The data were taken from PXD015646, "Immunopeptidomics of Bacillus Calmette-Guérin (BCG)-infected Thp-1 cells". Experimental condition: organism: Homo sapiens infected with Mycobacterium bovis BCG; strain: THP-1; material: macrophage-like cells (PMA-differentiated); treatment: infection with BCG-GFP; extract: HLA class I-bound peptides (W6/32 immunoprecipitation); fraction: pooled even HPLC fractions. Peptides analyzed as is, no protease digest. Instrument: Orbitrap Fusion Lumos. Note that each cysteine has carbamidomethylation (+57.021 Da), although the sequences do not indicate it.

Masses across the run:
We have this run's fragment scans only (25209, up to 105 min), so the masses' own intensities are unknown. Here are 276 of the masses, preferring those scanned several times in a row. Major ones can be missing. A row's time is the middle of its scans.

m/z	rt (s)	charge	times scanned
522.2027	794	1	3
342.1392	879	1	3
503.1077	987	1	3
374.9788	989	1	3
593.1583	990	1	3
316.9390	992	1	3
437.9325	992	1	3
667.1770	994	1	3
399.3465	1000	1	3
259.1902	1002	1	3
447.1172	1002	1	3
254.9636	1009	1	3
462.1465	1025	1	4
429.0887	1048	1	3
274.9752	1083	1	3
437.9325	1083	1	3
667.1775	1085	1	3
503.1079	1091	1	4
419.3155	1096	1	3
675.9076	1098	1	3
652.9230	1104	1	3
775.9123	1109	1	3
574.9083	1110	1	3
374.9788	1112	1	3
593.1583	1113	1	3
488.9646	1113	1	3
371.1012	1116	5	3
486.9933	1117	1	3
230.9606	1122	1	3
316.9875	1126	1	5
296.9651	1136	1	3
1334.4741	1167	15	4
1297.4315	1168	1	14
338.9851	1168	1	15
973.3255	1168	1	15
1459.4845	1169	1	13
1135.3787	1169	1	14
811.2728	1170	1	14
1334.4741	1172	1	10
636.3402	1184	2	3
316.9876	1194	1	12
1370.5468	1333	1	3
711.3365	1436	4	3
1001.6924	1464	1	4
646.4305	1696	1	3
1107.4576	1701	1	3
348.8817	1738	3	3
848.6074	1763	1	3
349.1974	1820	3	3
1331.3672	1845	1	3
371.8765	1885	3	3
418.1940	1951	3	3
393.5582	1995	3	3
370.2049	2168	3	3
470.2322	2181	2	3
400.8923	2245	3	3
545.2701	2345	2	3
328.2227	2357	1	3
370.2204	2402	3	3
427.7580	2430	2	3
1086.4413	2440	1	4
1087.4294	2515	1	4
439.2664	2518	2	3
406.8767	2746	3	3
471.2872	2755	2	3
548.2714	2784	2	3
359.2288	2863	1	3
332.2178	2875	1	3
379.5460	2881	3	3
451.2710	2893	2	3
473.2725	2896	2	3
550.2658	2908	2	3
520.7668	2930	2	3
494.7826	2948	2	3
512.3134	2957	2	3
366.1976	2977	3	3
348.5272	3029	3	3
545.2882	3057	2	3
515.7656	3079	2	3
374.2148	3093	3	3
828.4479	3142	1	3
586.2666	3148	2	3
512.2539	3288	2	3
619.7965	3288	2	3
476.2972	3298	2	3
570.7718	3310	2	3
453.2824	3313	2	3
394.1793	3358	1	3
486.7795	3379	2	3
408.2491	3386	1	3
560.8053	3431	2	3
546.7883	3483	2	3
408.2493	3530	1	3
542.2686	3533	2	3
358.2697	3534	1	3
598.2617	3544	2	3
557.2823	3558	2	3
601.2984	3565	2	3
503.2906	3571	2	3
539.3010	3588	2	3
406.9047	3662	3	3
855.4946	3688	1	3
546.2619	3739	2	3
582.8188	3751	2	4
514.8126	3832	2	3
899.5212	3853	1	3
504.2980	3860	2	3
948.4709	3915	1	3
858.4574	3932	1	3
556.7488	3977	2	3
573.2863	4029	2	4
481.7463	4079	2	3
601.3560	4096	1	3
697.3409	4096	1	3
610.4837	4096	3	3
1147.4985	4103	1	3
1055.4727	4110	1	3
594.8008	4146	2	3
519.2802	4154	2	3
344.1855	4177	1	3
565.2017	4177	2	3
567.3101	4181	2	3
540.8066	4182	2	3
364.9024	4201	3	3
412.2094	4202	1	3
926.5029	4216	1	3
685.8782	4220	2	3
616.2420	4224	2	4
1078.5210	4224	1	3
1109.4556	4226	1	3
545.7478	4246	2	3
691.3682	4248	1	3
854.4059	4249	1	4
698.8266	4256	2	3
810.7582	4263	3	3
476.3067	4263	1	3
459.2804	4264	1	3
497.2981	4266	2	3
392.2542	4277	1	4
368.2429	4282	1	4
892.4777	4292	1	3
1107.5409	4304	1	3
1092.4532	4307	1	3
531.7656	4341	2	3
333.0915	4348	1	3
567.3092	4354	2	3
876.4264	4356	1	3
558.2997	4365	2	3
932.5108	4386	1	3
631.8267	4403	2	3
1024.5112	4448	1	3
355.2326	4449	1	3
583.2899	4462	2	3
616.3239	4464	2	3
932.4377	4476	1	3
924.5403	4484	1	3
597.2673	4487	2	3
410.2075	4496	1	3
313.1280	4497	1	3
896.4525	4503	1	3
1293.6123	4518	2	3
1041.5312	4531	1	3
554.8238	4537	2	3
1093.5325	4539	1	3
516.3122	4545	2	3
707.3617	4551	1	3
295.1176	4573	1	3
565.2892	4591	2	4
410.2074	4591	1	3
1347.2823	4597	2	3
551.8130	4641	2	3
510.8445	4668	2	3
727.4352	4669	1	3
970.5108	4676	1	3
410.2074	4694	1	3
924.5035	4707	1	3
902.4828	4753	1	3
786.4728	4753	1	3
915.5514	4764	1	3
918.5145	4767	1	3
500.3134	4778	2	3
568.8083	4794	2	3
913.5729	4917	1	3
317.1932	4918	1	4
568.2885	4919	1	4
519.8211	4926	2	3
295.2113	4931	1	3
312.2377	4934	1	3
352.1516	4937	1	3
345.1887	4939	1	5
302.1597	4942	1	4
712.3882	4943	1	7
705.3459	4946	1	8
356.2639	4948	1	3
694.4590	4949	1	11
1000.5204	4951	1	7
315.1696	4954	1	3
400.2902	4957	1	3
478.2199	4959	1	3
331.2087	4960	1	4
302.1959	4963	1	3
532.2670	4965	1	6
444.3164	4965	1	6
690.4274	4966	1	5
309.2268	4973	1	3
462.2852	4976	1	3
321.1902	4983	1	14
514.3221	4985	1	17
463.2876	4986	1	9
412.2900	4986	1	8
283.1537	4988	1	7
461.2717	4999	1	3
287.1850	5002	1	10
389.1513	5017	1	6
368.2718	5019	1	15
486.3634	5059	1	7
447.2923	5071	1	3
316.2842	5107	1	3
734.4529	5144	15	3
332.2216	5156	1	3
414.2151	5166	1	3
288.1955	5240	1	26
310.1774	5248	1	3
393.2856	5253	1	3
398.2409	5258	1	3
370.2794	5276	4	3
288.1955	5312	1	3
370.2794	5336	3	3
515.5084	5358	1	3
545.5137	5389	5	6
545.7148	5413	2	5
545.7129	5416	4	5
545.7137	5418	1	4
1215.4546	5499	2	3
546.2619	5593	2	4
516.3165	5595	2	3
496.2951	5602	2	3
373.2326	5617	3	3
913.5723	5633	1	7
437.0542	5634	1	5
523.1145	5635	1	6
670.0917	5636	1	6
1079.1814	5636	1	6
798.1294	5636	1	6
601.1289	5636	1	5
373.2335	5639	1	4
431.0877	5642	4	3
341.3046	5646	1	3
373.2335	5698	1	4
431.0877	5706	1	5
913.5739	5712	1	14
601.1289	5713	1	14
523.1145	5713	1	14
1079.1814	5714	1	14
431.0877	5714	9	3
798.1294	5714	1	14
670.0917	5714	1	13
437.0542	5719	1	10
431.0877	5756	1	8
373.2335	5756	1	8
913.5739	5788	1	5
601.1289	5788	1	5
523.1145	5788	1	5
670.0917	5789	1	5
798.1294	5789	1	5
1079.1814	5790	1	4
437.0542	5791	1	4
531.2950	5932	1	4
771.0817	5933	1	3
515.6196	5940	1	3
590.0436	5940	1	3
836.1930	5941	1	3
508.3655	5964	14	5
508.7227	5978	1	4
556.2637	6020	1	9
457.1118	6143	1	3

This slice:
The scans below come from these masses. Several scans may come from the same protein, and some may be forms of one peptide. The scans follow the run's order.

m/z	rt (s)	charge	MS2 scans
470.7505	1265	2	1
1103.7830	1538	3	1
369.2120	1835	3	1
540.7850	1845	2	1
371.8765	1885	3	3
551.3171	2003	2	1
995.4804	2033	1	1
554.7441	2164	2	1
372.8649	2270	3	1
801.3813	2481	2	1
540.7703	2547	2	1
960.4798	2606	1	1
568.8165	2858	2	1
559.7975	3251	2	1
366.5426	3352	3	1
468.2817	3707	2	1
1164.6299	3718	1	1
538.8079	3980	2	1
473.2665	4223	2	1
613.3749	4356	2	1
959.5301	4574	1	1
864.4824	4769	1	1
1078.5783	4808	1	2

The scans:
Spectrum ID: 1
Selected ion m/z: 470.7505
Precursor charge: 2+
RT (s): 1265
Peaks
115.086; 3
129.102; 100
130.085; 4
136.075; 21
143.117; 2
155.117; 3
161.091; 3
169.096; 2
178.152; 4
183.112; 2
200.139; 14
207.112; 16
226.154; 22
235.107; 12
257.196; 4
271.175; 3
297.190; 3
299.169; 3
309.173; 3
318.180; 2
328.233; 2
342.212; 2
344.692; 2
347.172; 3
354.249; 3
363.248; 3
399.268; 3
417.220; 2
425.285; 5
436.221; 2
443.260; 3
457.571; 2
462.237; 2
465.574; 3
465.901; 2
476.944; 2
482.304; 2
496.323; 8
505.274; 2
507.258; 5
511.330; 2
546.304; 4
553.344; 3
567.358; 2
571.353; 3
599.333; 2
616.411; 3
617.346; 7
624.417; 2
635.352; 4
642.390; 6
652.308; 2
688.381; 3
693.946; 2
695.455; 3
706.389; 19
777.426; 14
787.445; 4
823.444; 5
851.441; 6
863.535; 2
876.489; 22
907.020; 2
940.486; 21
Match: YAAKAM[Oxidation]KAA
P(correct): 0.99
Protein: Charged multivesicular body protein 4b (CHMP4B, Q9H444, Homo sapiens)
Assigned peaks:
m/z 136.075: immonium Y
m/z 940.486: precursor+
m/z 706.389: y7+
m/z 207.112: a2+
m/z 777.426: y8+
m/z 235.107: b2+
m/z 851.441: b8+
m/z 642.390: y7-CH4SO+
m/z 507.258: y5+
m/z 823.444: a8+
m/z 787.445: b8-CH4SO+
m/z 635.352: y6+
m/z 271.175: y3-H2O+
m/z 571.353: y6-CH4SO+
m/z 161.091: y2+
m/z 347.172: internal KAM[Oxidation]
m/z 443.260: y5-CH4SO+
m/z 342.212: internal AAKA
m/z 462.237: precursor-NH3++
m/z 505.274: b5+
m/z 436.221: y4+
m/z 318.180: y6++
m/z 652.308: b6+

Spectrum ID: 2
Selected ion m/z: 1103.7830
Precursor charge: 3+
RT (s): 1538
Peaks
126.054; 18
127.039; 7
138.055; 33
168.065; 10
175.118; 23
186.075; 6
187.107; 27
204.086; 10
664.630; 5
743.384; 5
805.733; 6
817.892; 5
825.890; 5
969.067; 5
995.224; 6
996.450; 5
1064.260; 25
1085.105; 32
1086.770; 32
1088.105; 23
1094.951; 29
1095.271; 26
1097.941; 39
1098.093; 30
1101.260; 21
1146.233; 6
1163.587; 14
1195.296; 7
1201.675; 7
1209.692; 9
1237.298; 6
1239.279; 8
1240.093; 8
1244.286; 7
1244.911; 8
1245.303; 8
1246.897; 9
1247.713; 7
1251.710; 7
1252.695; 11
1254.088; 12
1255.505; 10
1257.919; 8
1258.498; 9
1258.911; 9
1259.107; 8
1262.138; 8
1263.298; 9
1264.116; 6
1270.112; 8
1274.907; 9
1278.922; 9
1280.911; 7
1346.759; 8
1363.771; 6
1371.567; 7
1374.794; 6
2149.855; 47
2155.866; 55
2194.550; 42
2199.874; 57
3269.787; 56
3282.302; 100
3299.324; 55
Match: unassigned

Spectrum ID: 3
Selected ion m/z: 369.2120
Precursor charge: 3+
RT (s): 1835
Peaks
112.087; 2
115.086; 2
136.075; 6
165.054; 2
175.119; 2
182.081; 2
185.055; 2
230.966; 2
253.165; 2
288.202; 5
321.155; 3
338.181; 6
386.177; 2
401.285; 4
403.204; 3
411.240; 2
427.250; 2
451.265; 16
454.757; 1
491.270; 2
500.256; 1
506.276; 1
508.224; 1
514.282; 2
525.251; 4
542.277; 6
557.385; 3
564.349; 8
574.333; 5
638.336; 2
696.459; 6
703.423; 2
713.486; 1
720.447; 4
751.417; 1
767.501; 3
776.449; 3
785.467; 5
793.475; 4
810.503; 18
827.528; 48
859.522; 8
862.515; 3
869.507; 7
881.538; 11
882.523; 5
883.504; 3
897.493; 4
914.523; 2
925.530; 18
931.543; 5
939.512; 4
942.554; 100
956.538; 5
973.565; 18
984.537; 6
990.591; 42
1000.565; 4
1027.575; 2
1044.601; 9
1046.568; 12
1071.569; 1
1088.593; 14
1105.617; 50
Match: DNRRIIRY
P(correct): 0.99
Protein: Ras GTPase-activating protein-binding protein 2 (G3BP2, Q9UN86, Homo sapiens)
Assigned peaks:
m/z 1105.617: precursor+
m/z 990.591: y7+
m/z 973.565: y7-NH3+
m/z 451.265: y3+
m/z 564.349: y4+
m/z 859.522: y6-NH3+
m/z 338.181: y2+
m/z 542.277: b4+
m/z 136.075: immonium Y
m/z 525.251: b4-NH3+
m/z 720.447: y5+
m/z 321.155: y2-NH3+
m/z 514.282: a4+
m/z 112.087: immonium R-NH3
m/z 427.250: internal NRR
m/z 638.336: b5-NH3+
m/z 386.177: b3+
m/z 182.081: y1+
m/z 703.423: y5-NH3+
m/z 751.417: b6-NH3+

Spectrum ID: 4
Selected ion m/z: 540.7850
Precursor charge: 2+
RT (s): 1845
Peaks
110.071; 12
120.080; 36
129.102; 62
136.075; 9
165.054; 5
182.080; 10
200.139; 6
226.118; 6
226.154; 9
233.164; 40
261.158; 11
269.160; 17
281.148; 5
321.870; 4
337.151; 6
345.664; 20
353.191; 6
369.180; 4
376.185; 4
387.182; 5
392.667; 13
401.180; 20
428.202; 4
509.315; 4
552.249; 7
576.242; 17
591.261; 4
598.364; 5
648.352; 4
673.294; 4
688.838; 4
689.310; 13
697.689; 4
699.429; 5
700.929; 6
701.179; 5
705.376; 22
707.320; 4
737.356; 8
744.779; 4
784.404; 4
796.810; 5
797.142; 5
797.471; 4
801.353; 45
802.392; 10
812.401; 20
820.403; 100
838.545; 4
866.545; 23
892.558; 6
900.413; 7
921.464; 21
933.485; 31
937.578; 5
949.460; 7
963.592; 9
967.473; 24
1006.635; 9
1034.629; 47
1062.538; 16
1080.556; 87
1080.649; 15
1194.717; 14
Match: FLDGGKGHHL
P(correct): 0.99
Protein: Torsin-1A-interacting protein 2 (TOR1AIP2, Q8NFQ8, Homo sapiens)
Assigned peaks:
m/z 820.403: y8+
m/z 1080.556: precursor+
m/z 233.164: a2+
m/z 120.080: immonium F
m/z 933.485: y9+
m/z 705.376: y7+
m/z 921.464: a9+
m/z 812.401: b8+
m/z 269.160: y2+
m/z 110.071: immonium H
m/z 261.158: b2+
m/z 802.392: y8-H2O+
m/z 949.460: b9+
m/z 353.191: y7++
m/z 376.185: b3+
m/z 784.404: a8+
m/z 648.352: y6+

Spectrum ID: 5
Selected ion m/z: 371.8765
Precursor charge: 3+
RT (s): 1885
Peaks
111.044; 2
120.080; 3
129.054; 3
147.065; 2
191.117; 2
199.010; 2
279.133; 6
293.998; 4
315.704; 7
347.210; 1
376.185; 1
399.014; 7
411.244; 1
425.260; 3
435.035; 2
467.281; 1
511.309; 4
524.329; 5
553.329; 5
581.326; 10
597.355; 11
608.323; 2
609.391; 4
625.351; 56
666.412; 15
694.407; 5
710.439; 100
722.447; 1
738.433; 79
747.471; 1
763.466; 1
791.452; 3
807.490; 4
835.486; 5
Match: TPRRNIPPY
P(correct): 0.98
Protein: X-ray repair cross-complementing protein 6 (XRCC6, P12956, Homo sapiens)
Assigned peaks:
m/z 710.439: a6+
m/z 738.433: b6+
m/z 625.351: b5+
m/z 597.355: a5+
m/z 279.133: y2+
m/z 835.486: b7+
m/z 511.309: b4+
m/z 807.490: a7+
m/z 608.323: b5-NH3+
m/z 376.185: y3+

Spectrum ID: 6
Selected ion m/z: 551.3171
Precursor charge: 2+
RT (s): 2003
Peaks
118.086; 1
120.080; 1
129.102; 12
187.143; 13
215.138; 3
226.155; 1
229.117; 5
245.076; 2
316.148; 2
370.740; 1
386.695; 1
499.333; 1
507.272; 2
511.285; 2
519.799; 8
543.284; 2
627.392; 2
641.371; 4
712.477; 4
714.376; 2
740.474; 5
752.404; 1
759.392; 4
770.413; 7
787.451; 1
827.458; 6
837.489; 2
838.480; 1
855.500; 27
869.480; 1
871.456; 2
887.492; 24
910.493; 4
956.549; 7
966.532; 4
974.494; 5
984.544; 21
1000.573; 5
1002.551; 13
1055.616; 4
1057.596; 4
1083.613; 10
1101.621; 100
Match: TLKRQLDEV
P(correct): 0.99
Protein: Cyclic AMP-dependent transcription factor ATF-6 alpha (ATF6, P18850, Homo sapiens)
Assigned peaks:
m/z 1101.621: precursor+
m/z 855.500: b7+
m/z 887.492: y7+
m/z 984.544: b8+
m/z 187.143: a2+
m/z 956.549: a8+
m/z 229.117: y2-H2O+
m/z 740.474: b6+
m/z 1000.573: y8+
m/z 759.392: y6+
m/z 712.477: a6+
m/z 966.532: b8-H2O+
m/z 215.138: b2+
m/z 837.489: b7-H2O+
m/z 627.392: b5+
m/z 869.480: y7-H2O+
m/z 370.740: b6++
m/z 838.480: b7-NH3+
m/z 499.333: b4+
m/z 118.086: y1+

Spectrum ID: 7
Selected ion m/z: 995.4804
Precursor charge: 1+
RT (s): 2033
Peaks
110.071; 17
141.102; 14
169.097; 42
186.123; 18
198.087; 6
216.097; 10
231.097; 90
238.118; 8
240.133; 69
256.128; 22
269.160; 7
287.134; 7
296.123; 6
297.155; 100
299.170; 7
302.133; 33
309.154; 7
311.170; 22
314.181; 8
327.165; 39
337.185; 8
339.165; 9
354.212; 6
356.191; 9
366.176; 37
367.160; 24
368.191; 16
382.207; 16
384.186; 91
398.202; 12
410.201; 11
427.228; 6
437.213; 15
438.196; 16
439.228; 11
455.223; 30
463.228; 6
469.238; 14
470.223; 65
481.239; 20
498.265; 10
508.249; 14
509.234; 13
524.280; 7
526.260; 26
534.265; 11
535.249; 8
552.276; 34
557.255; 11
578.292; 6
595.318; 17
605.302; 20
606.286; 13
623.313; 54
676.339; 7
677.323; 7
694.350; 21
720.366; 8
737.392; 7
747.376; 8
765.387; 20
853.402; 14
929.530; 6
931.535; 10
Match: AAPAQSPAAPD
P(correct): 0.99
Protein: Serine beta-lactamase-like protein LACTB, mitochondrial (LACTB, P83111, Homo sapiens)
Assigned peaks:
m/z 297.155: internal PAQ
m/z 384.186: internal PAQS
m/z 231.097: y2+
m/z 240.133: b3+
m/z 470.223: y5+
m/z 623.313: b7+
m/z 327.165: internal SPAA
m/z 552.276: internal PAQSPA
m/z 302.133: y3+
m/z 526.260: b6+
m/z 256.128: internal SPA
m/z 311.170: b4+
m/z 694.350: b8+
m/z 765.387: b9+
m/z 605.302: b7-H2O+
m/z 481.239: internal PAQSP
m/z 595.318: a7+
m/z 368.191: internal APAQ
m/z 508.249: b6-H2O+
m/z 853.402: y9+
m/z 606.286: b7-NH3+
m/z 509.234: b6-NH3+
m/z 439.228: b5+
m/z 557.255: y6+
m/z 498.265: a6+
m/z 747.376: b9-H2O+
m/z 337.185: internal PAAP
m/z 238.118: internal SPA-H2O
m/z 676.339: b8-H2O+
m/z 287.134: internal AQS
m/z 737.392: a9+
m/z 677.323: b8-NH3+

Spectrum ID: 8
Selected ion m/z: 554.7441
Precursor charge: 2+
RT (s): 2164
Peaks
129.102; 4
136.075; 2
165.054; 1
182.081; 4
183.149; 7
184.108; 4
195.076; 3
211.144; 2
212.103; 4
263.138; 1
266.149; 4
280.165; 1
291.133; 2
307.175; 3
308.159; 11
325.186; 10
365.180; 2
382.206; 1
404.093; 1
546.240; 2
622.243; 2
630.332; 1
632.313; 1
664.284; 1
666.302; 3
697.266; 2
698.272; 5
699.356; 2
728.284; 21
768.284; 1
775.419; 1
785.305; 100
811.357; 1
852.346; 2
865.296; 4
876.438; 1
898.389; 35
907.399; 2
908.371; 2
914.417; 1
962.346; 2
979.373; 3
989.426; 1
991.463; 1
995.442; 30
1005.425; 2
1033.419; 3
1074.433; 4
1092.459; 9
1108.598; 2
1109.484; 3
Match: no confident match

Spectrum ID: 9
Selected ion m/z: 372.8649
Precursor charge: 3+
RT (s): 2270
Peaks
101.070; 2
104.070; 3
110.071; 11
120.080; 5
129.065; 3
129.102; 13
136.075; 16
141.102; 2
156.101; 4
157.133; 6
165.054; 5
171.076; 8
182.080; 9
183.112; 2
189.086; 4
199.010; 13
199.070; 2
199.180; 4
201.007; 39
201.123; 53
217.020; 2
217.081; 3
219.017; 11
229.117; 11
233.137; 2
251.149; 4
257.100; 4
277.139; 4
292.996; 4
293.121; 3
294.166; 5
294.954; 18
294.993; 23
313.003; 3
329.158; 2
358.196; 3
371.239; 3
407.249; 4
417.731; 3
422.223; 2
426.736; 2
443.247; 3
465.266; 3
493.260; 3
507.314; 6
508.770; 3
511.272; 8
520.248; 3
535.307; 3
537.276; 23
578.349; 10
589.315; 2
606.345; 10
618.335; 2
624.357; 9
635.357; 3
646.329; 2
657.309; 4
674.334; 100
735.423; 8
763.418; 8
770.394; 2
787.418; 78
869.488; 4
Match: TDILHRQAY
P(correct): 0.99
Protein: Proline-rich protein 12 (PRR12, Q9ULL5, Homo sapiens)
Assigned peaks:
m/z 674.334: y5+
m/z 787.418: y6+
m/z 201.123: internal DI-CO
m/z 537.276: y4+
m/z 136.075: immonium Y
m/z 110.071: immonium H
m/z 229.117: internal DI
m/z 182.080: y1+
m/z 294.166: internal HR
m/z 657.309: y5-NH3+
m/z 189.086: a2+
m/z 251.149: internal LH
m/z 407.249: internal LHR
m/z 535.307: internal LHRQ
m/z 520.248: y4-NH3+
m/z 217.081: b2+
m/z 493.260: internal HRQA
m/z 443.247: b4+
m/z 329.158: y5-NH3++
m/z 101.070: immonium Q
m/z 770.394: y6-NH3+
m/z 199.070: b2-H2O+
m/z 422.223: internal HRQ

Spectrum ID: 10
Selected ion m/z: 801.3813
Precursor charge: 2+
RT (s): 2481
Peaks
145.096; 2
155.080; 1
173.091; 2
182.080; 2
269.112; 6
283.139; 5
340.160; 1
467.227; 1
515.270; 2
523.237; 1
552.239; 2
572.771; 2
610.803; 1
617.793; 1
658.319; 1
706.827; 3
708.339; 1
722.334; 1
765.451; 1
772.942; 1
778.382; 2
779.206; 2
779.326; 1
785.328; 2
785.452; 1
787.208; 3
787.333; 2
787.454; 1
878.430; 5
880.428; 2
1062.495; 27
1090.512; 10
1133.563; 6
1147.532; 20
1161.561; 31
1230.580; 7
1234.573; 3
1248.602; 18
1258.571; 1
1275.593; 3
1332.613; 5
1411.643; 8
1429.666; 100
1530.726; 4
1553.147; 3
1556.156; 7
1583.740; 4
Match: ATPGQGPDRPQEVSY
P(correct): 0.99
Protein: Glycogen synthase kinase-3 beta (GSK3B, P49841, Homo sapiens)
Assigned peaks:
m/z 1429.666: y13+
m/z 1147.532: y10+
m/z 1090.512: y9+
m/z 1411.643: y13-H2O+
m/z 269.112: y2+
m/z 283.139: internal PGQ
m/z 1332.613: y12+
m/z 878.430: y7+
m/z 1530.726: y14+
m/z 1234.573: b12+
m/z 1275.593: y11+
m/z 706.827: y13-NH3++
m/z 145.096: a2+
m/z 182.080: y1+
m/z 552.239: internal PGQGPD
m/z 173.091: b2+
m/z 880.428: b9+
m/z 340.160: internal PGQG
m/z 722.334: y6+
m/z 658.319: b13-H2O++
m/z 617.793: b12++
m/z 1258.571: y11-NH3+
m/z 155.080: b2-H2O+

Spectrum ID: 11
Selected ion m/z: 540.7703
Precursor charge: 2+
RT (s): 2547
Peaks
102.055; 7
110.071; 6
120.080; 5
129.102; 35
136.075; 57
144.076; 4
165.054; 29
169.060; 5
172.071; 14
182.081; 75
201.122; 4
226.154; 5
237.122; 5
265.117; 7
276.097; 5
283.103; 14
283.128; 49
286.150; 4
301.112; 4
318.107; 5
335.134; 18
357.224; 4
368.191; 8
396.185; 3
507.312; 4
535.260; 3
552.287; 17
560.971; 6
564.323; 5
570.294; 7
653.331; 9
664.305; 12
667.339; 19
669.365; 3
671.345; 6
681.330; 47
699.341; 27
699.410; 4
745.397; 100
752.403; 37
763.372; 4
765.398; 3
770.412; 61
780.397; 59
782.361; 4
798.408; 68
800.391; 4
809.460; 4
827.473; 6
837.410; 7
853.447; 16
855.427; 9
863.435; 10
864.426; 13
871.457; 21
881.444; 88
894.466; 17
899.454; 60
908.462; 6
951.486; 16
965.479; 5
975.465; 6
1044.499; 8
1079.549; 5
Match: EGNLREVTY
P(correct): 0.99
Protein: Transcription factor IIIB 50 kDa subunit (BRF2, Q9HAW0, Homo sapiens)
Assigned peaks:
m/z 881.444: b8-H2O+
m/z 182.081: y1+
m/z 798.408: b7+
m/z 770.412: a7+
m/z 899.454: b8+
m/z 780.397: b7-H2O+
m/z 136.075: immonium Y
m/z 283.128: y2+
m/z 681.330: b6-H2O+
m/z 699.341: b6+
m/z 871.457: a8+
m/z 667.339: y5+
m/z 552.287: b5-H2O+
m/z 894.466: y7+
m/z 951.486: y8+
m/z 283.103: b3-H2O+
m/z 172.071: internal GN
m/z 102.055: a1+
m/z 265.117: y2-H2O+
m/z 570.294: b5+
m/z 671.345: a6+
m/z 169.060: b2-H2O+
m/z 301.112: b3+
m/z 286.150: internal RE
m/z 144.076: internal GN-CO
m/z 201.122: internal VT
m/z 396.185: b4-H2O+

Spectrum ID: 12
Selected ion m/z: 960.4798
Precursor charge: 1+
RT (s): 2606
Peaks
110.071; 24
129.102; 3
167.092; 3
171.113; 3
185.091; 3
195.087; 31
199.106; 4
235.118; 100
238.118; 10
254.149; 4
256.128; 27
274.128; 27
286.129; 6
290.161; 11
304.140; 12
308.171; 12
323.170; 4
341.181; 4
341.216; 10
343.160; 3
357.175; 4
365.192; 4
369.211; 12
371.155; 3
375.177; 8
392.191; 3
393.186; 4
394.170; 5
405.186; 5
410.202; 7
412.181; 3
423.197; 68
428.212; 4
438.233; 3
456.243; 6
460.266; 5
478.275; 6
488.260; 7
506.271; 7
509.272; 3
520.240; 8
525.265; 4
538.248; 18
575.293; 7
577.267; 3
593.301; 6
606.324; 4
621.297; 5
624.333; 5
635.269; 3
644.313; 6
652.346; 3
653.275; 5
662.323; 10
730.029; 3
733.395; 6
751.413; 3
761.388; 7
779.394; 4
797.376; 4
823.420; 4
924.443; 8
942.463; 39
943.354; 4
Match: HPSALSSVY
P(correct): 0.99
Protein: Piezo-type mechanosensitive ion channel component 1 (PIEZO1, Q92508, Homo sapiens)
Assigned peaks:
m/z 235.118: b2+
m/z 942.463: precursor-H2O+
m/z 256.128: internal PSA
m/z 110.071: immonium H
m/z 369.211: internal PSAL
m/z 662.323: b7-H2O+
m/z 238.118: internal PSA-H2O
m/z 375.177: b4-H2O+
m/z 506.271: b5+
m/z 761.388: b8-H2O+
m/z 488.260: b5-H2O+
m/z 575.293: b6-H2O+
m/z 593.301: b6+
m/z 478.275: a5+
m/z 456.243: internal PSALS
m/z 393.186: b4+
m/z 365.192: a4+
m/z 779.394: b8+
m/z 823.420: y8+

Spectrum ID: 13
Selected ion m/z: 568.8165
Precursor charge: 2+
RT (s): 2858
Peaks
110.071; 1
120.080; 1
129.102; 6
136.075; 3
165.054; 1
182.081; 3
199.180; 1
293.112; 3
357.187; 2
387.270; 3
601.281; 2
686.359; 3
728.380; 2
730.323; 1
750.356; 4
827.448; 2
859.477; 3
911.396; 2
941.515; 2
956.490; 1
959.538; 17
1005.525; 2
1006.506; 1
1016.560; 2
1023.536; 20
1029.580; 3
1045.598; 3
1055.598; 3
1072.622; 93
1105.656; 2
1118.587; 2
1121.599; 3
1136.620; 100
Match: IM[Oxidation]FRGEVRL
P(correct): 0.90
Protein: Ras GTPase-activating protein-binding protein 2 (G3BP2, Q9UN86, Homo sapiens) (or a close relative)
Assigned peaks:
m/z 1136.620: precursor+
m/z 1023.536: y8+
m/z 959.538: y8-CH4SO+
m/z 750.356: b6+
m/z 387.270: y3+
m/z 686.359: b6-CH4SO+
m/z 859.477: y7-NH3+
m/z 1005.525: b8+
m/z 120.080: immonium F
m/z 1006.506: y8-NH3+

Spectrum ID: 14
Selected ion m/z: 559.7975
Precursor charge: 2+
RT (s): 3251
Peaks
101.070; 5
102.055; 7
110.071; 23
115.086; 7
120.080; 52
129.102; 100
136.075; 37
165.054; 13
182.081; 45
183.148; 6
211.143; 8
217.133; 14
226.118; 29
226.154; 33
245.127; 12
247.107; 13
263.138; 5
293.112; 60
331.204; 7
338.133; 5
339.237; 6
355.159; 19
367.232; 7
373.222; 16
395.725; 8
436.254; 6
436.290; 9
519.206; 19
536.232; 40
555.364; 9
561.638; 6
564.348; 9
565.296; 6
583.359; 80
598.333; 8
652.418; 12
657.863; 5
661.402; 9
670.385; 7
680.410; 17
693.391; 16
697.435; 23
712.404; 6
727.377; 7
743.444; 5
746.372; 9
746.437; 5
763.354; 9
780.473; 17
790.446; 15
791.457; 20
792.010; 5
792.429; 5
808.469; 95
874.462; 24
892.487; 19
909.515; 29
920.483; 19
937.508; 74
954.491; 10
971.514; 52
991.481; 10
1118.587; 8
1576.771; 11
Match: FPKPLPQEY
P(correct): 0.99
Protein: Leishmanolysin-like peptidase (LMLN, Q96KR4, Homo sapiens)
Assigned peaks:
m/z 808.469: b7+
m/z 583.359: b5+
m/z 937.508: b8+
m/z 293.112: y2-H2O+
m/z 971.514: y8+
m/z 120.080: immonium F
m/z 182.081: y1+
m/z 536.232: y4+
m/z 136.075: immonium Y
m/z 226.154: internal PK
m/z 909.515: a8+
m/z 226.118: internal PQ
m/z 874.462: y7+
m/z 355.159: internal PQE
m/z 519.206: y4-NH3+
m/z 920.483: b8-NH3+
m/z 780.473: a7+
m/z 680.410: b6+
m/z 373.222: b3+
m/z 217.133: a2+
m/z 652.418: a6+
m/z 245.127: b2+
m/z 954.491: y8-NH3+
m/z 746.372: y6+
m/z 555.364: a5+
m/z 436.290: internal PKPL
m/z 661.402: internal PKPLPQ
m/z 1118.587: precursor+
m/z 211.143: internal PL
m/z 102.055: immonium E
m/z 565.296: internal PLPQE
m/z 436.254: internal PLPQ
m/z 183.148: internal PL-CO
m/z 339.237: internal KPL
m/z 101.070: immonium Q

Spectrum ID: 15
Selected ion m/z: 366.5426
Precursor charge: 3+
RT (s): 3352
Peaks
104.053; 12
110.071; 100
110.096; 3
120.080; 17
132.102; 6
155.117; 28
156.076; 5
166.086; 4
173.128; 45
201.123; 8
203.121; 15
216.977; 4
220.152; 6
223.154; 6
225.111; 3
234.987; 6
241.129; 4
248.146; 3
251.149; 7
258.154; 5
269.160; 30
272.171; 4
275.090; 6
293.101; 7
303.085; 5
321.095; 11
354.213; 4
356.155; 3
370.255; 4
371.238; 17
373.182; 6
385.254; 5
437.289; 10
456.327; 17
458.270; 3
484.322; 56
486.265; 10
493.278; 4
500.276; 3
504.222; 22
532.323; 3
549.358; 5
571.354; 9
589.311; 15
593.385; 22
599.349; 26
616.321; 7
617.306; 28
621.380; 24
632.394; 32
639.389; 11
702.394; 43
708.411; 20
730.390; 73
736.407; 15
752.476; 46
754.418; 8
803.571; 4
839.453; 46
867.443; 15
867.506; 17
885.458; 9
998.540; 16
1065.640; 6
Match: VMDTRILHI
P(correct): 0.99
Protein: Cyclic AMP-dependent transcription factor ATF-6 alpha (ATF6, P18850, Homo sapiens)
Assigned peaks:
m/z 110.071: immonium H
m/z 484.322: internal TRIL
m/z 752.476: y6+
m/z 269.160: y2+
m/z 504.222: internal MDTR
m/z 867.506: y7+
m/z 371.238: internal TRI
m/z 998.540: y8+
m/z 203.121: a2+
m/z 104.053: immonium M
m/z 486.265: internal DTRI
m/z 251.149: y2-H2O+
m/z 132.102: y1+
m/z 373.182: internal DTR

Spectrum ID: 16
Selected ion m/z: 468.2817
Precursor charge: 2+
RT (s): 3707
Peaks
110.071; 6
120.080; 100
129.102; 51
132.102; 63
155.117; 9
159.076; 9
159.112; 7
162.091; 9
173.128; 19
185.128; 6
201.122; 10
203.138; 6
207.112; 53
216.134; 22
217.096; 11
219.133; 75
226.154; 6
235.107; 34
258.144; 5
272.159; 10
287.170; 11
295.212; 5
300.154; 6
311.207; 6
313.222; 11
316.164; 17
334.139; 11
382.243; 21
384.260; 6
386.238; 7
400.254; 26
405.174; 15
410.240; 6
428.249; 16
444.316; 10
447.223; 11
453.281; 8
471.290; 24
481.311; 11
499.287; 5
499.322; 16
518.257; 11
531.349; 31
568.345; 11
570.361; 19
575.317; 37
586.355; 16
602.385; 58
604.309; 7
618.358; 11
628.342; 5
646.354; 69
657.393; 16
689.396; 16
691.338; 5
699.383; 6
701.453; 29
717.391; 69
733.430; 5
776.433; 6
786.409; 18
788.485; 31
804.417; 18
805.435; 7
Match: FSVASKLAL
P(correct): 0.99
Protein: Zinc finger protein 672 (ZNF672, Q499Z4, Homo sapiens)
Assigned peaks:
m/z 120.080: immonium F
m/z 132.102: y1+
m/z 602.385: y6+
m/z 207.112: a2+
m/z 235.107: b2+
m/z 788.485: y8+
m/z 531.349: y5+
m/z 701.453: y7+
m/z 400.254: internal ASKL
m/z 316.164: b3-H2O+
m/z 217.096: b2-H2O+
m/z 313.222: internal KLA
m/z 287.170: internal ASK
m/z 444.316: y4+
m/z 386.238: internal VASK
m/z 203.138: y2+
m/z 185.128: y2-H2O+
m/z 258.144: internal SVA

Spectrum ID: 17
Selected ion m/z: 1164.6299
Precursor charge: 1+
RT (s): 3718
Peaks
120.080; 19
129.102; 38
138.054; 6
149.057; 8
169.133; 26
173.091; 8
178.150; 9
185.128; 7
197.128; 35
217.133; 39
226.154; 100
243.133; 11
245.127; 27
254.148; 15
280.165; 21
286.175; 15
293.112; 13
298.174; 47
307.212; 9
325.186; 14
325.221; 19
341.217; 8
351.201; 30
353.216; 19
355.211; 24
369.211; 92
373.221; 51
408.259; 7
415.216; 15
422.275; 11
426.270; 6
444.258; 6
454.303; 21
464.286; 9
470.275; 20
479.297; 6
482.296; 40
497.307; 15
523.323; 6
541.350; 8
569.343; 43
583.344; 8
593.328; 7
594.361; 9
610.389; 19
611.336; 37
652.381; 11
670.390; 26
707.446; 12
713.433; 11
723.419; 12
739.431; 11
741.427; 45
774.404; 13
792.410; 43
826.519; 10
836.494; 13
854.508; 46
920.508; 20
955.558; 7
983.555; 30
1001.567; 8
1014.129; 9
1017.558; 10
Match: FPKPVTALEY
P(correct): 0.99
Protein: Sodium/potassium-transporting ATPase subunit beta-3 (ATP1B3, P54709, Homo sapiens)
Assigned peaks:
m/z 369.211: internal PVTA
m/z 373.221: b3+
m/z 298.174: internal PVT
m/z 854.508: b8+
m/z 741.427: b7+
m/z 569.343: b5+
m/z 792.410: y7+
m/z 482.296: internal PVTAL
m/z 217.133: a2+
m/z 611.336: internal PVTALE
m/z 983.555: b9+
m/z 245.127: b2+
m/z 670.390: b6+
m/z 280.165: internal PVT-H2O
m/z 920.508: y8+
m/z 470.275: b4+
m/z 120.080: immonium F
m/z 325.221: internal KPV
m/z 415.216: internal TALE
m/z 286.175: internal TAL
m/z 293.112: y2-H2O+
m/z 774.404: y7-H2O+
m/z 836.494: b8-H2O+
m/z 723.419: b7-H2O+
m/z 713.433: a7+
m/z 652.381: b6-H2O+
m/z 422.275: internal PKPV
m/z 826.519: a8+
m/z 1017.558: y9+
m/z 594.361: internal PKPVTA
m/z 541.350: a5+
m/z 955.558: a9+
m/z 426.270: internal KPVT
m/z 523.323: internal PKPVT

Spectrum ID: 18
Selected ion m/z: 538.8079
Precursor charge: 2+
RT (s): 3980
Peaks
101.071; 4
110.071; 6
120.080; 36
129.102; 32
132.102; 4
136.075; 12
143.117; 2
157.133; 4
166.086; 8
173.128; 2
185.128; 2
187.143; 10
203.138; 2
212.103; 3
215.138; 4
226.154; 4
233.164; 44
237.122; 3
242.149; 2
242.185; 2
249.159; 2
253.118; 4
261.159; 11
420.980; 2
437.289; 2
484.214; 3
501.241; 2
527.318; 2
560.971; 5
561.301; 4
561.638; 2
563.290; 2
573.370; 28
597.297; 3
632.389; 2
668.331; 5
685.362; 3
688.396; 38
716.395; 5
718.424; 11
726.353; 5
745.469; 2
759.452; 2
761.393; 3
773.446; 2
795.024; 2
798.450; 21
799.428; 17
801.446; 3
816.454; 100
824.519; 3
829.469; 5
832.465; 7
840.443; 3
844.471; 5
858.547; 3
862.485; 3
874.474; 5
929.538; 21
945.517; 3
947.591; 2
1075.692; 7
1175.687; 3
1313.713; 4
Match: FLQDTRLAL
P(correct): 0.99
Protein: Zinc finger SWIM domain-containing protein 4 (ZSWIM4, Q9H7M6, Homo sapiens)
Assigned peaks:
m/z 816.454: y7+
m/z 233.164: a2+
m/z 688.396: y6+
m/z 120.080: immonium F
m/z 573.370: y5+
m/z 929.538: y8+
m/z 798.450: y7-H2O+
m/z 799.428: y7-NH3+
m/z 261.159: b2+
m/z 874.474: b7+
m/z 132.102: y1+
m/z 101.071: immonium Q
m/z 945.517: b8+
m/z 761.393: b6+
m/z 242.149: internal LQ
m/z 185.128: y2-H2O+
m/z 203.138: y2+
m/z 501.241: internal QDTR

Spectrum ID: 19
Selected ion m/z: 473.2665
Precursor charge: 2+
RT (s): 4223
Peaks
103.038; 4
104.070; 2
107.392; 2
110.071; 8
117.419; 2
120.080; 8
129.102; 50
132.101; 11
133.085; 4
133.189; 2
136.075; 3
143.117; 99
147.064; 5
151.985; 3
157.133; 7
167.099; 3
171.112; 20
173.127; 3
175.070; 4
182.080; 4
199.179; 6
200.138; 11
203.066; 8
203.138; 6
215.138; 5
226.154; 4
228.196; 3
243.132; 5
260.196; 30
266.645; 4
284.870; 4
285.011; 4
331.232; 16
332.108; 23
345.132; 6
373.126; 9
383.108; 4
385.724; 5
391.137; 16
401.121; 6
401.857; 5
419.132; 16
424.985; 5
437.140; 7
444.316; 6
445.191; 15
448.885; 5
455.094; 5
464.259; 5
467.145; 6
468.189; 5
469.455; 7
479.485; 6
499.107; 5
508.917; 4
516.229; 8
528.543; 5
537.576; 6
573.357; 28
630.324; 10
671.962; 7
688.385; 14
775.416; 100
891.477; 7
Match: GLSDELAKL
P(correct): 0.99
Protein: V-type proton ATPase subunit C 1 (ATP6V1C1, P21283, Homo sapiens)
Assigned peaks:
m/z 775.416: y7+
m/z 143.117: a2+
m/z 260.196: y2+
m/z 573.357: y5+
m/z 332.108: internal SDE
m/z 171.112: b2+
m/z 331.232: y3+
m/z 445.191: internal LSDE
m/z 688.385: y6+
m/z 200.138: internal AK
m/z 132.101: y1+
m/z 203.066: internal SD
m/z 444.316: y4+
m/z 243.132: internal EL
m/z 464.259: precursor-H2O++
m/z 215.138: internal EL-CO
m/z 175.070: internal SD-CO

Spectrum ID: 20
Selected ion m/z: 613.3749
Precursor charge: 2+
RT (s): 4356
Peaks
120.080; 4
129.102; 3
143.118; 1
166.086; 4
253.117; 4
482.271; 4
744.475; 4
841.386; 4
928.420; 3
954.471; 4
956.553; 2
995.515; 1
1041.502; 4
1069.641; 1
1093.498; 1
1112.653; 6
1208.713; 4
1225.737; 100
Match: RLPDVRFLIP
P(correct): 0.80
Could also be: RLPDVPRIFL (prob. 0.10)
Assigned peaks for the first candidate:
m/z 1225.737: precursor+
m/z 744.475: y6+
m/z 120.080: immonium F
m/z 482.271: b4+
m/z 956.553: y8+
m/z 1069.641: y9+

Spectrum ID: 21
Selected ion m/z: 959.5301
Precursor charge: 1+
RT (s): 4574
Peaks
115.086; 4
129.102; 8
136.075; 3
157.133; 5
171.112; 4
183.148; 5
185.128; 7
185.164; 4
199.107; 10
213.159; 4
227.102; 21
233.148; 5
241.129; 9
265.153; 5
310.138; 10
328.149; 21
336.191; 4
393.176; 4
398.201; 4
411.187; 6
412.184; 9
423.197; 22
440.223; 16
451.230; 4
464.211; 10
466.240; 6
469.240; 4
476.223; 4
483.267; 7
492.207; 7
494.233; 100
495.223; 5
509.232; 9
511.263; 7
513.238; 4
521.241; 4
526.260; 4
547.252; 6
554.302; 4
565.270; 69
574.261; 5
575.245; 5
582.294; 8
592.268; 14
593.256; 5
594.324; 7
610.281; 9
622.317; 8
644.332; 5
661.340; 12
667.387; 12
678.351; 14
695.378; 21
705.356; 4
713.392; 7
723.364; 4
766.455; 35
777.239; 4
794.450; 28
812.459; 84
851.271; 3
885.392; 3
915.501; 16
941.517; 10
Match: [Gln->pyro-Glu]-QATRAALVF
P(correct): 0.99
Protein: Solute carrier family 15 member 3 (SLC15A3, Q8IY34, Homo sapiens)
Assigned peaks:
m/z 494.233: b5-NH3+
m/z 565.270: b6-NH3+
m/z 766.455: a8+
m/z 794.450: b8+
m/z 423.197: b4-NH3+
m/z 695.378: b7+
m/z 440.223: b4+
m/z 678.351: b7-NH3+
m/z 667.387: a7+
m/z 941.517: precursor-H2O+
m/z 582.294: b6+
m/z 511.263: b5+
m/z 483.267: a5+
m/z 265.153: y2+
m/z 554.302: a6+

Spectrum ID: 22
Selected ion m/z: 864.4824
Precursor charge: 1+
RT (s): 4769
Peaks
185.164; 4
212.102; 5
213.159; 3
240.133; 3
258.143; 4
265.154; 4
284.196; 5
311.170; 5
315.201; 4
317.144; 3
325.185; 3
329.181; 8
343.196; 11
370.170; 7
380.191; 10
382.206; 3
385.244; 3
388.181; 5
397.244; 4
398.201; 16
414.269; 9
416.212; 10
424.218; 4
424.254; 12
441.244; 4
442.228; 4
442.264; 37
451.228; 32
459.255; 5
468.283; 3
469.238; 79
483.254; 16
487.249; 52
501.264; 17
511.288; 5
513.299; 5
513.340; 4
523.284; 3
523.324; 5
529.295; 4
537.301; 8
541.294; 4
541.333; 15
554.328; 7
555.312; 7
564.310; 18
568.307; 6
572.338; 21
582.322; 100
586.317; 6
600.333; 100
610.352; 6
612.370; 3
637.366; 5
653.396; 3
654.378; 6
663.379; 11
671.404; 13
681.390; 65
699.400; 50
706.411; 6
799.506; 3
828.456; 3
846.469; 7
Match: SAVGTALVF
P(correct): 0.99
Protein: Zinc finger protein 672 (ZNF672, Q499Z4, Homo sapiens)
Assigned peaks:
m/z 582.322: b7-H2O+
m/z 600.333: b7+
m/z 469.238: b6-H2O+
m/z 681.390: b8-H2O+
m/z 487.249: b6+
m/z 699.400: b8+
m/z 572.338: a7+
m/z 398.201: b5-H2O+
m/z 671.404: a8+
m/z 343.196: internal GTAL
m/z 416.212: b5+
m/z 329.181: internal AVGT
m/z 846.469: precursor-H2O+
m/z 706.411: y7+
m/z 459.255: a6+
m/z 284.196: internal ALV
m/z 265.154: y2+
m/z 258.143: b3+
m/z 185.164: internal LV-CO
m/z 385.244: internal TALV
m/z 213.159: internal LV

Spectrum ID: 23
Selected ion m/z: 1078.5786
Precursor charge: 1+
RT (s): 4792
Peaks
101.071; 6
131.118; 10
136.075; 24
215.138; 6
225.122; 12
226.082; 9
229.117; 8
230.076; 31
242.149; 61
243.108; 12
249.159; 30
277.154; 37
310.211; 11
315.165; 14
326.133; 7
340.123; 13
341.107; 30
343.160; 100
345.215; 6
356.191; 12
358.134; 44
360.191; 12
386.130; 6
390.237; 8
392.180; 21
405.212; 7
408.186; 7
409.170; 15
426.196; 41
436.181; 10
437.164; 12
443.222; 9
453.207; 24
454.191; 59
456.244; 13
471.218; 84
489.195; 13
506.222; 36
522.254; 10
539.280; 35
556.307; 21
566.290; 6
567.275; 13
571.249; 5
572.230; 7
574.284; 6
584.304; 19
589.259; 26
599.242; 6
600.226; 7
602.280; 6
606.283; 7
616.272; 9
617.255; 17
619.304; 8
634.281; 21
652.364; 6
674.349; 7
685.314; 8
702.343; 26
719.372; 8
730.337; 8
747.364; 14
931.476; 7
Match: LQNDLYITV
P(correct): 0.90
Protein: Muskelin (MKLN1, Q9UL63, Homo sapiens)
Assigned peaks:
m/z 343.160: internal NDL
m/z 471.218: b4+
m/z 242.149: b2+
m/z 454.191: b4-NH3+
m/z 358.134: internal QND
m/z 506.222: internal NDLY
m/z 453.207: b4-H2O+
m/z 136.075: immonium Y
m/z 556.307: a5+
m/z 392.180: internal DLY
m/z 584.304: b5+
m/z 747.364: b6+
m/z 567.275: b5-NH3+
m/z 356.191: b3+
m/z 443.222: a4+
m/z 719.372: a6+
m/z 730.337: b6-NH3+
m/z 390.237: internal LYI
m/z 566.290: b5-H2O+
m/z 101.071: immonium Q

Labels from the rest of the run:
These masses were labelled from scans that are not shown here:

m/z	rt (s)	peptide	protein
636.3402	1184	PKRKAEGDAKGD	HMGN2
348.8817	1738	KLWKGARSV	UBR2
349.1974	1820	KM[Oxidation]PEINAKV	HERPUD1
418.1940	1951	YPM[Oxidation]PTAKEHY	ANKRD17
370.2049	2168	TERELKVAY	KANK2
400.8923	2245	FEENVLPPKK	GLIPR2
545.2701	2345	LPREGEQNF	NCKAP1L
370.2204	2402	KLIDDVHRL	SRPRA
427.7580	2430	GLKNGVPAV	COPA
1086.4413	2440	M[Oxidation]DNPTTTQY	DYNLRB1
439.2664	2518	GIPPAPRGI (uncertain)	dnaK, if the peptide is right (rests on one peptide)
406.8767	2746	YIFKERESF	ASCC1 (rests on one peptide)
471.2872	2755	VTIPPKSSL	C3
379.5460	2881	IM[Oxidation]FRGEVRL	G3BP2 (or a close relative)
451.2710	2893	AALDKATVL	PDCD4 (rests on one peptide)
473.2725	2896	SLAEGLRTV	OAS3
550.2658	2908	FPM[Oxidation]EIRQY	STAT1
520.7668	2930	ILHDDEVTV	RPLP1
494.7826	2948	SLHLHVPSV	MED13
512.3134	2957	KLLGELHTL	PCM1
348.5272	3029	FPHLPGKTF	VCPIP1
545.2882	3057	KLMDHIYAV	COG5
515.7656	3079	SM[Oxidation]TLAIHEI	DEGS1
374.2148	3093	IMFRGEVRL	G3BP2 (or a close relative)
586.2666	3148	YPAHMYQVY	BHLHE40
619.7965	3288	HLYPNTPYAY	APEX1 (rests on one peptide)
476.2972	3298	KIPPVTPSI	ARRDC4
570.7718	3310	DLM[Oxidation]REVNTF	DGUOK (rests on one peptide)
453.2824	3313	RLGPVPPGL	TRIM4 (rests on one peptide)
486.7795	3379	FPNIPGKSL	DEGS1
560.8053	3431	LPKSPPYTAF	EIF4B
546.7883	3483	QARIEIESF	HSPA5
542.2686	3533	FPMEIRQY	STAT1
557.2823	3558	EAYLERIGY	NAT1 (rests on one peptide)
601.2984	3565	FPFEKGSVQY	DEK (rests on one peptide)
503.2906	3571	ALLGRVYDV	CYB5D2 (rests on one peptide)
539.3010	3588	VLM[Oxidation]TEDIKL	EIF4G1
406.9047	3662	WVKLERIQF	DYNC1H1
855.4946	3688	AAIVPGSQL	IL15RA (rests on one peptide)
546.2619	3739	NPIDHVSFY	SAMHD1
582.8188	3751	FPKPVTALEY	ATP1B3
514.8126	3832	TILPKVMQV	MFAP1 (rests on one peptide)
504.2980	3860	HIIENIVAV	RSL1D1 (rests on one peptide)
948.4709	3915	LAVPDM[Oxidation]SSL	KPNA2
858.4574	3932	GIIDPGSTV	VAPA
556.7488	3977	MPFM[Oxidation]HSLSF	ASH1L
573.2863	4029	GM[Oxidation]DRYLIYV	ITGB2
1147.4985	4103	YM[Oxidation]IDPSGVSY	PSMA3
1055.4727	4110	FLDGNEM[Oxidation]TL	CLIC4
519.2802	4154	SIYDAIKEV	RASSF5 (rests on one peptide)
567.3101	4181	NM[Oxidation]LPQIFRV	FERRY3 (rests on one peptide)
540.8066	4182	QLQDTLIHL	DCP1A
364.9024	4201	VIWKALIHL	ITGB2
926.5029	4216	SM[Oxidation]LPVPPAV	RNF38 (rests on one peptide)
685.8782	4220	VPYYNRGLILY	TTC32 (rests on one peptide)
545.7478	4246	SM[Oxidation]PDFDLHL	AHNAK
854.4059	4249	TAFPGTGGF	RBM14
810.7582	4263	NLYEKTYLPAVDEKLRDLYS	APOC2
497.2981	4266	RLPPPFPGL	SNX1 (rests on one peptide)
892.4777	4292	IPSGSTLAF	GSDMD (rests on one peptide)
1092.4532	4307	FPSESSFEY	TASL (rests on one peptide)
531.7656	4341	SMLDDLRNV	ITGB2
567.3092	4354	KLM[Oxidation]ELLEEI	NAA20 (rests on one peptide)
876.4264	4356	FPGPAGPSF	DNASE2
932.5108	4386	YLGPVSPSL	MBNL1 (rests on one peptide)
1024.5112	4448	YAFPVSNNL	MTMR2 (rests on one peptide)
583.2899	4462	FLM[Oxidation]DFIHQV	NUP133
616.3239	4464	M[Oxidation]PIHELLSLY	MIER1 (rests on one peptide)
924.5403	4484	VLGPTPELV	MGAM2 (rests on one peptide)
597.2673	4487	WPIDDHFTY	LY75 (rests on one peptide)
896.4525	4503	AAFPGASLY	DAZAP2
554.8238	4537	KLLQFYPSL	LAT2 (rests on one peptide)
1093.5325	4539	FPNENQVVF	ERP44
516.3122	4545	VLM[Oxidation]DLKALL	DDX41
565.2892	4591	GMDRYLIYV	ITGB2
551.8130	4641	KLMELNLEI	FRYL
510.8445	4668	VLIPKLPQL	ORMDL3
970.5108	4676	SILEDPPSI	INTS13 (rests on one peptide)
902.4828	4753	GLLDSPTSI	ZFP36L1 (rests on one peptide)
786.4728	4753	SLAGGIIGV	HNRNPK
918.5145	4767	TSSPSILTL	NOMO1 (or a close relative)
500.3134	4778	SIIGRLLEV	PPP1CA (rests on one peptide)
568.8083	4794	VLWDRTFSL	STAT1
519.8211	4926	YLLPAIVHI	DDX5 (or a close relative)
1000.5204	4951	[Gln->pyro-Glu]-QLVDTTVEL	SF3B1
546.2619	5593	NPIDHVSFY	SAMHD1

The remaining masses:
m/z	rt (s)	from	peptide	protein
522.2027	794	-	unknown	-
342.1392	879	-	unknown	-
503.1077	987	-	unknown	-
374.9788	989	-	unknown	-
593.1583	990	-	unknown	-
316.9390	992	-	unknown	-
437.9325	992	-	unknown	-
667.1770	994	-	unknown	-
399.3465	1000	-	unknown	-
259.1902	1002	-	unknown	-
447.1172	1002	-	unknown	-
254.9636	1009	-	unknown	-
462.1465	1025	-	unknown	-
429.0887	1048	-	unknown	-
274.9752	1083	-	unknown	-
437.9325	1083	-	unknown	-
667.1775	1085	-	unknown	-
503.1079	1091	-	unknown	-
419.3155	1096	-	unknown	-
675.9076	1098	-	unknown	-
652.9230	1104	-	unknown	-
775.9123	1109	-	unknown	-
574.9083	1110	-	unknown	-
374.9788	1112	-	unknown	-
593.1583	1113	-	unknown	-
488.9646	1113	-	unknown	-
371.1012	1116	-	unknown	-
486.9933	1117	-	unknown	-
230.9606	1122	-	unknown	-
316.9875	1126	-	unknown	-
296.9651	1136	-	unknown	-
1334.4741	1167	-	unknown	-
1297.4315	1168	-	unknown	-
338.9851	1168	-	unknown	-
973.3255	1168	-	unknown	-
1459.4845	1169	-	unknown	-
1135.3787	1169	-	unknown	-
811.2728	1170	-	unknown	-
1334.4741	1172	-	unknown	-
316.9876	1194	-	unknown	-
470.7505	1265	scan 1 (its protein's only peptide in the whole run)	YAAKAM[Oxidation]KAA	CHMP4B (rests on one peptide)
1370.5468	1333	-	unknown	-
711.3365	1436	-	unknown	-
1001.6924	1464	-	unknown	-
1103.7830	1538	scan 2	unknown	-
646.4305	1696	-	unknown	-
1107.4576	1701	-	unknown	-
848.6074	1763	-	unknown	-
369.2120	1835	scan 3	DNRRIIRY	G3BP2
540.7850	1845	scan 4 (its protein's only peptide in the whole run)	FLDGGKGHHL	TOR1AIP2 (rests on one peptide)
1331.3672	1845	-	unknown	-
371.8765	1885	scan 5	TPRRNIPPY	XRCC6
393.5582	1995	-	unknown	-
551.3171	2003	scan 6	TLKRQLDEV	ATF6
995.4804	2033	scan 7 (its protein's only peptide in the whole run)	AAPAQSPAAPD	LACTB (rests on one peptide)
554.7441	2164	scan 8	unknown	-
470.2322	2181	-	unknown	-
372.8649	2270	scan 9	TDILHRQAY	PRR12
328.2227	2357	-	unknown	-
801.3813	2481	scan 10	ATPGQGPDRPQEVSY	GSK3B
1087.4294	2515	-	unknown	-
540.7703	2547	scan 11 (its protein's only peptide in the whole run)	EGNLREVTY	BRF2 (rests on one peptide)
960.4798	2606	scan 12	HPSALSSVY	PIEZO1
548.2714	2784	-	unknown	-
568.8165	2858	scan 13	IM[Oxidation]FRGEVRL	G3BP2 (or a close relative)
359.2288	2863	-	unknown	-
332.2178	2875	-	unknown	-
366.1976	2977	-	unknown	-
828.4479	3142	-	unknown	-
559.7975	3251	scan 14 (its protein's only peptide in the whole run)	FPKPLPQEY	LMLN (rests on one peptide)
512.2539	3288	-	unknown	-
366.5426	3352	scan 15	VMDTRILHI	ATF6
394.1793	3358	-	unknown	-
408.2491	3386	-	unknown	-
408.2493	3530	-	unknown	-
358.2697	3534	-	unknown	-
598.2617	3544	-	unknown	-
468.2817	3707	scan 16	FSVASKLAL	ZNF672
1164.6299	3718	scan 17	FPKPVTALEY	ATP1B3
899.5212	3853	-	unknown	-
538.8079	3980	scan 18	FLQDTRLAL	ZSWIM4
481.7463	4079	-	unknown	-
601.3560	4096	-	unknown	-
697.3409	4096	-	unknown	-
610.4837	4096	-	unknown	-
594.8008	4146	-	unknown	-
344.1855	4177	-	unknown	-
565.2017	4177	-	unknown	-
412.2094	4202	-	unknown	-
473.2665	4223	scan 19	GLSDELAKL	ATP6V1C1
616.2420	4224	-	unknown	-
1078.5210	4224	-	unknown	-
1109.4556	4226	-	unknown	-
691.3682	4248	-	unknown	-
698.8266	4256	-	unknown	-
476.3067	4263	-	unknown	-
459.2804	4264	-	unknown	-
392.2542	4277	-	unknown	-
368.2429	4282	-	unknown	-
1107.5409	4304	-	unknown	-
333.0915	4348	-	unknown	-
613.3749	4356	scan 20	RLPDVRFLIP (uncertain)	-
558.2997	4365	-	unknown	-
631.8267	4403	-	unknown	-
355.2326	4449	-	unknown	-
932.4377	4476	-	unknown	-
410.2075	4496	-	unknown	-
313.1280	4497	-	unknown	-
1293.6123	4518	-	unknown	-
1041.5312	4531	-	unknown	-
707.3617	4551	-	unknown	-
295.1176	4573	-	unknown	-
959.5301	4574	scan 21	[Gln->pyro-Glu]-QATRAALVF	SLC15A3
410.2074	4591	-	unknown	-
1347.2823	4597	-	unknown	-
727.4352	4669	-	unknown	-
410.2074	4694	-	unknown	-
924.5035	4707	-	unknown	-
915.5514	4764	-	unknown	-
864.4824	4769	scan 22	SAVGTALVF	ZNF672
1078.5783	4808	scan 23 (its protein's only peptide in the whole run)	LQNDLYITV	MKLN1 (rests on one peptide)
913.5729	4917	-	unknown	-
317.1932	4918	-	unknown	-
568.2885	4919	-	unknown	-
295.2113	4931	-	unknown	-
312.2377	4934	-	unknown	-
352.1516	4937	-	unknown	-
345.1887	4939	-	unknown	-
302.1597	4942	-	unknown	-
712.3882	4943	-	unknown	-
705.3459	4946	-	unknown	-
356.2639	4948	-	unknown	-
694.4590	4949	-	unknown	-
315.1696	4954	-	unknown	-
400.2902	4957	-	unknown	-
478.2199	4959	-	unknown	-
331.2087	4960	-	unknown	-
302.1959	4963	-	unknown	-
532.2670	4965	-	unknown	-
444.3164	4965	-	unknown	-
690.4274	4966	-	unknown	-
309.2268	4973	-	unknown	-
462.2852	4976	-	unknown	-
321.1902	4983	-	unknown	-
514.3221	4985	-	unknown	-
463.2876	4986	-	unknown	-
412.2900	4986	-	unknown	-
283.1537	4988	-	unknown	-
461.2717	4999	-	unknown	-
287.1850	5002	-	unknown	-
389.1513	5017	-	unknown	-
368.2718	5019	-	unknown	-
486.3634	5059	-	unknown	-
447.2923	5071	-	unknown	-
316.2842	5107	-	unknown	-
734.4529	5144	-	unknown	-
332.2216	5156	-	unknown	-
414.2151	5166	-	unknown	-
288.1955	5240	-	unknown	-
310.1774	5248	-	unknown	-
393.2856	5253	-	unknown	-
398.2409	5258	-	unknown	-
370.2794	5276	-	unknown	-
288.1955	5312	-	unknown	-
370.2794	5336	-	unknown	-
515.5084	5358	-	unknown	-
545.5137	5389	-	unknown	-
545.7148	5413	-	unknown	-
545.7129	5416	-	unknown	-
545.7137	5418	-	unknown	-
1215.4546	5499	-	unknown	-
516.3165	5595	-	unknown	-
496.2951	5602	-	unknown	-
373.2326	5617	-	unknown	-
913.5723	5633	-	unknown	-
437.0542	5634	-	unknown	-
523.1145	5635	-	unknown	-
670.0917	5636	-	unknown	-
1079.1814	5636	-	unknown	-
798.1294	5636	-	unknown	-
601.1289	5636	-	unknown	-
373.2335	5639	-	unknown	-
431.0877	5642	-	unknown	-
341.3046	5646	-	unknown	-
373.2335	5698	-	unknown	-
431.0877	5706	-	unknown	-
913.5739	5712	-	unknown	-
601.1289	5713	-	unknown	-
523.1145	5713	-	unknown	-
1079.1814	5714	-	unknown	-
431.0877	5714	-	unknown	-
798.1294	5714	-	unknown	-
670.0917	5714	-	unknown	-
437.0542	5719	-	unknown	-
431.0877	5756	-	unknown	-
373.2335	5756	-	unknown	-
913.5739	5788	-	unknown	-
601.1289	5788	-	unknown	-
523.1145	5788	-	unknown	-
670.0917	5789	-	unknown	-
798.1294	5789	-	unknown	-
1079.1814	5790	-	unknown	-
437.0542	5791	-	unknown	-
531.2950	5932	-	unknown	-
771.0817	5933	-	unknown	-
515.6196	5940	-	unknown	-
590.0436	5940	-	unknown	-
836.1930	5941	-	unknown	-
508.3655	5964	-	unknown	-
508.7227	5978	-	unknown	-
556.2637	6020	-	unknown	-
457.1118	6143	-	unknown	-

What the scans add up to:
- Scans 3 and 13: 2 peptides of Ras GTPase-activating protein-binding protein 2 (G3BP2, Q9UN86, Homo sapiens). These scans cover residues 320-327 and 394-402 of its 482 residues. 1 of the peptides could also come from a close relative.
- Scans 6 and 15: 2 peptides of Cyclic AMP-dependent transcription factor ATF-6 alpha (ATF6, P18850, Homo sapiens). These scans cover residues 354-362 and 620-628 of its 670 residues.
- Scans 16 and 22: 2 peptides of Zinc finger protein 672 (ZNF672, Q499Z4, Homo sapiens). These scans cover residues 376-384 and 430-438 of its 452 residues.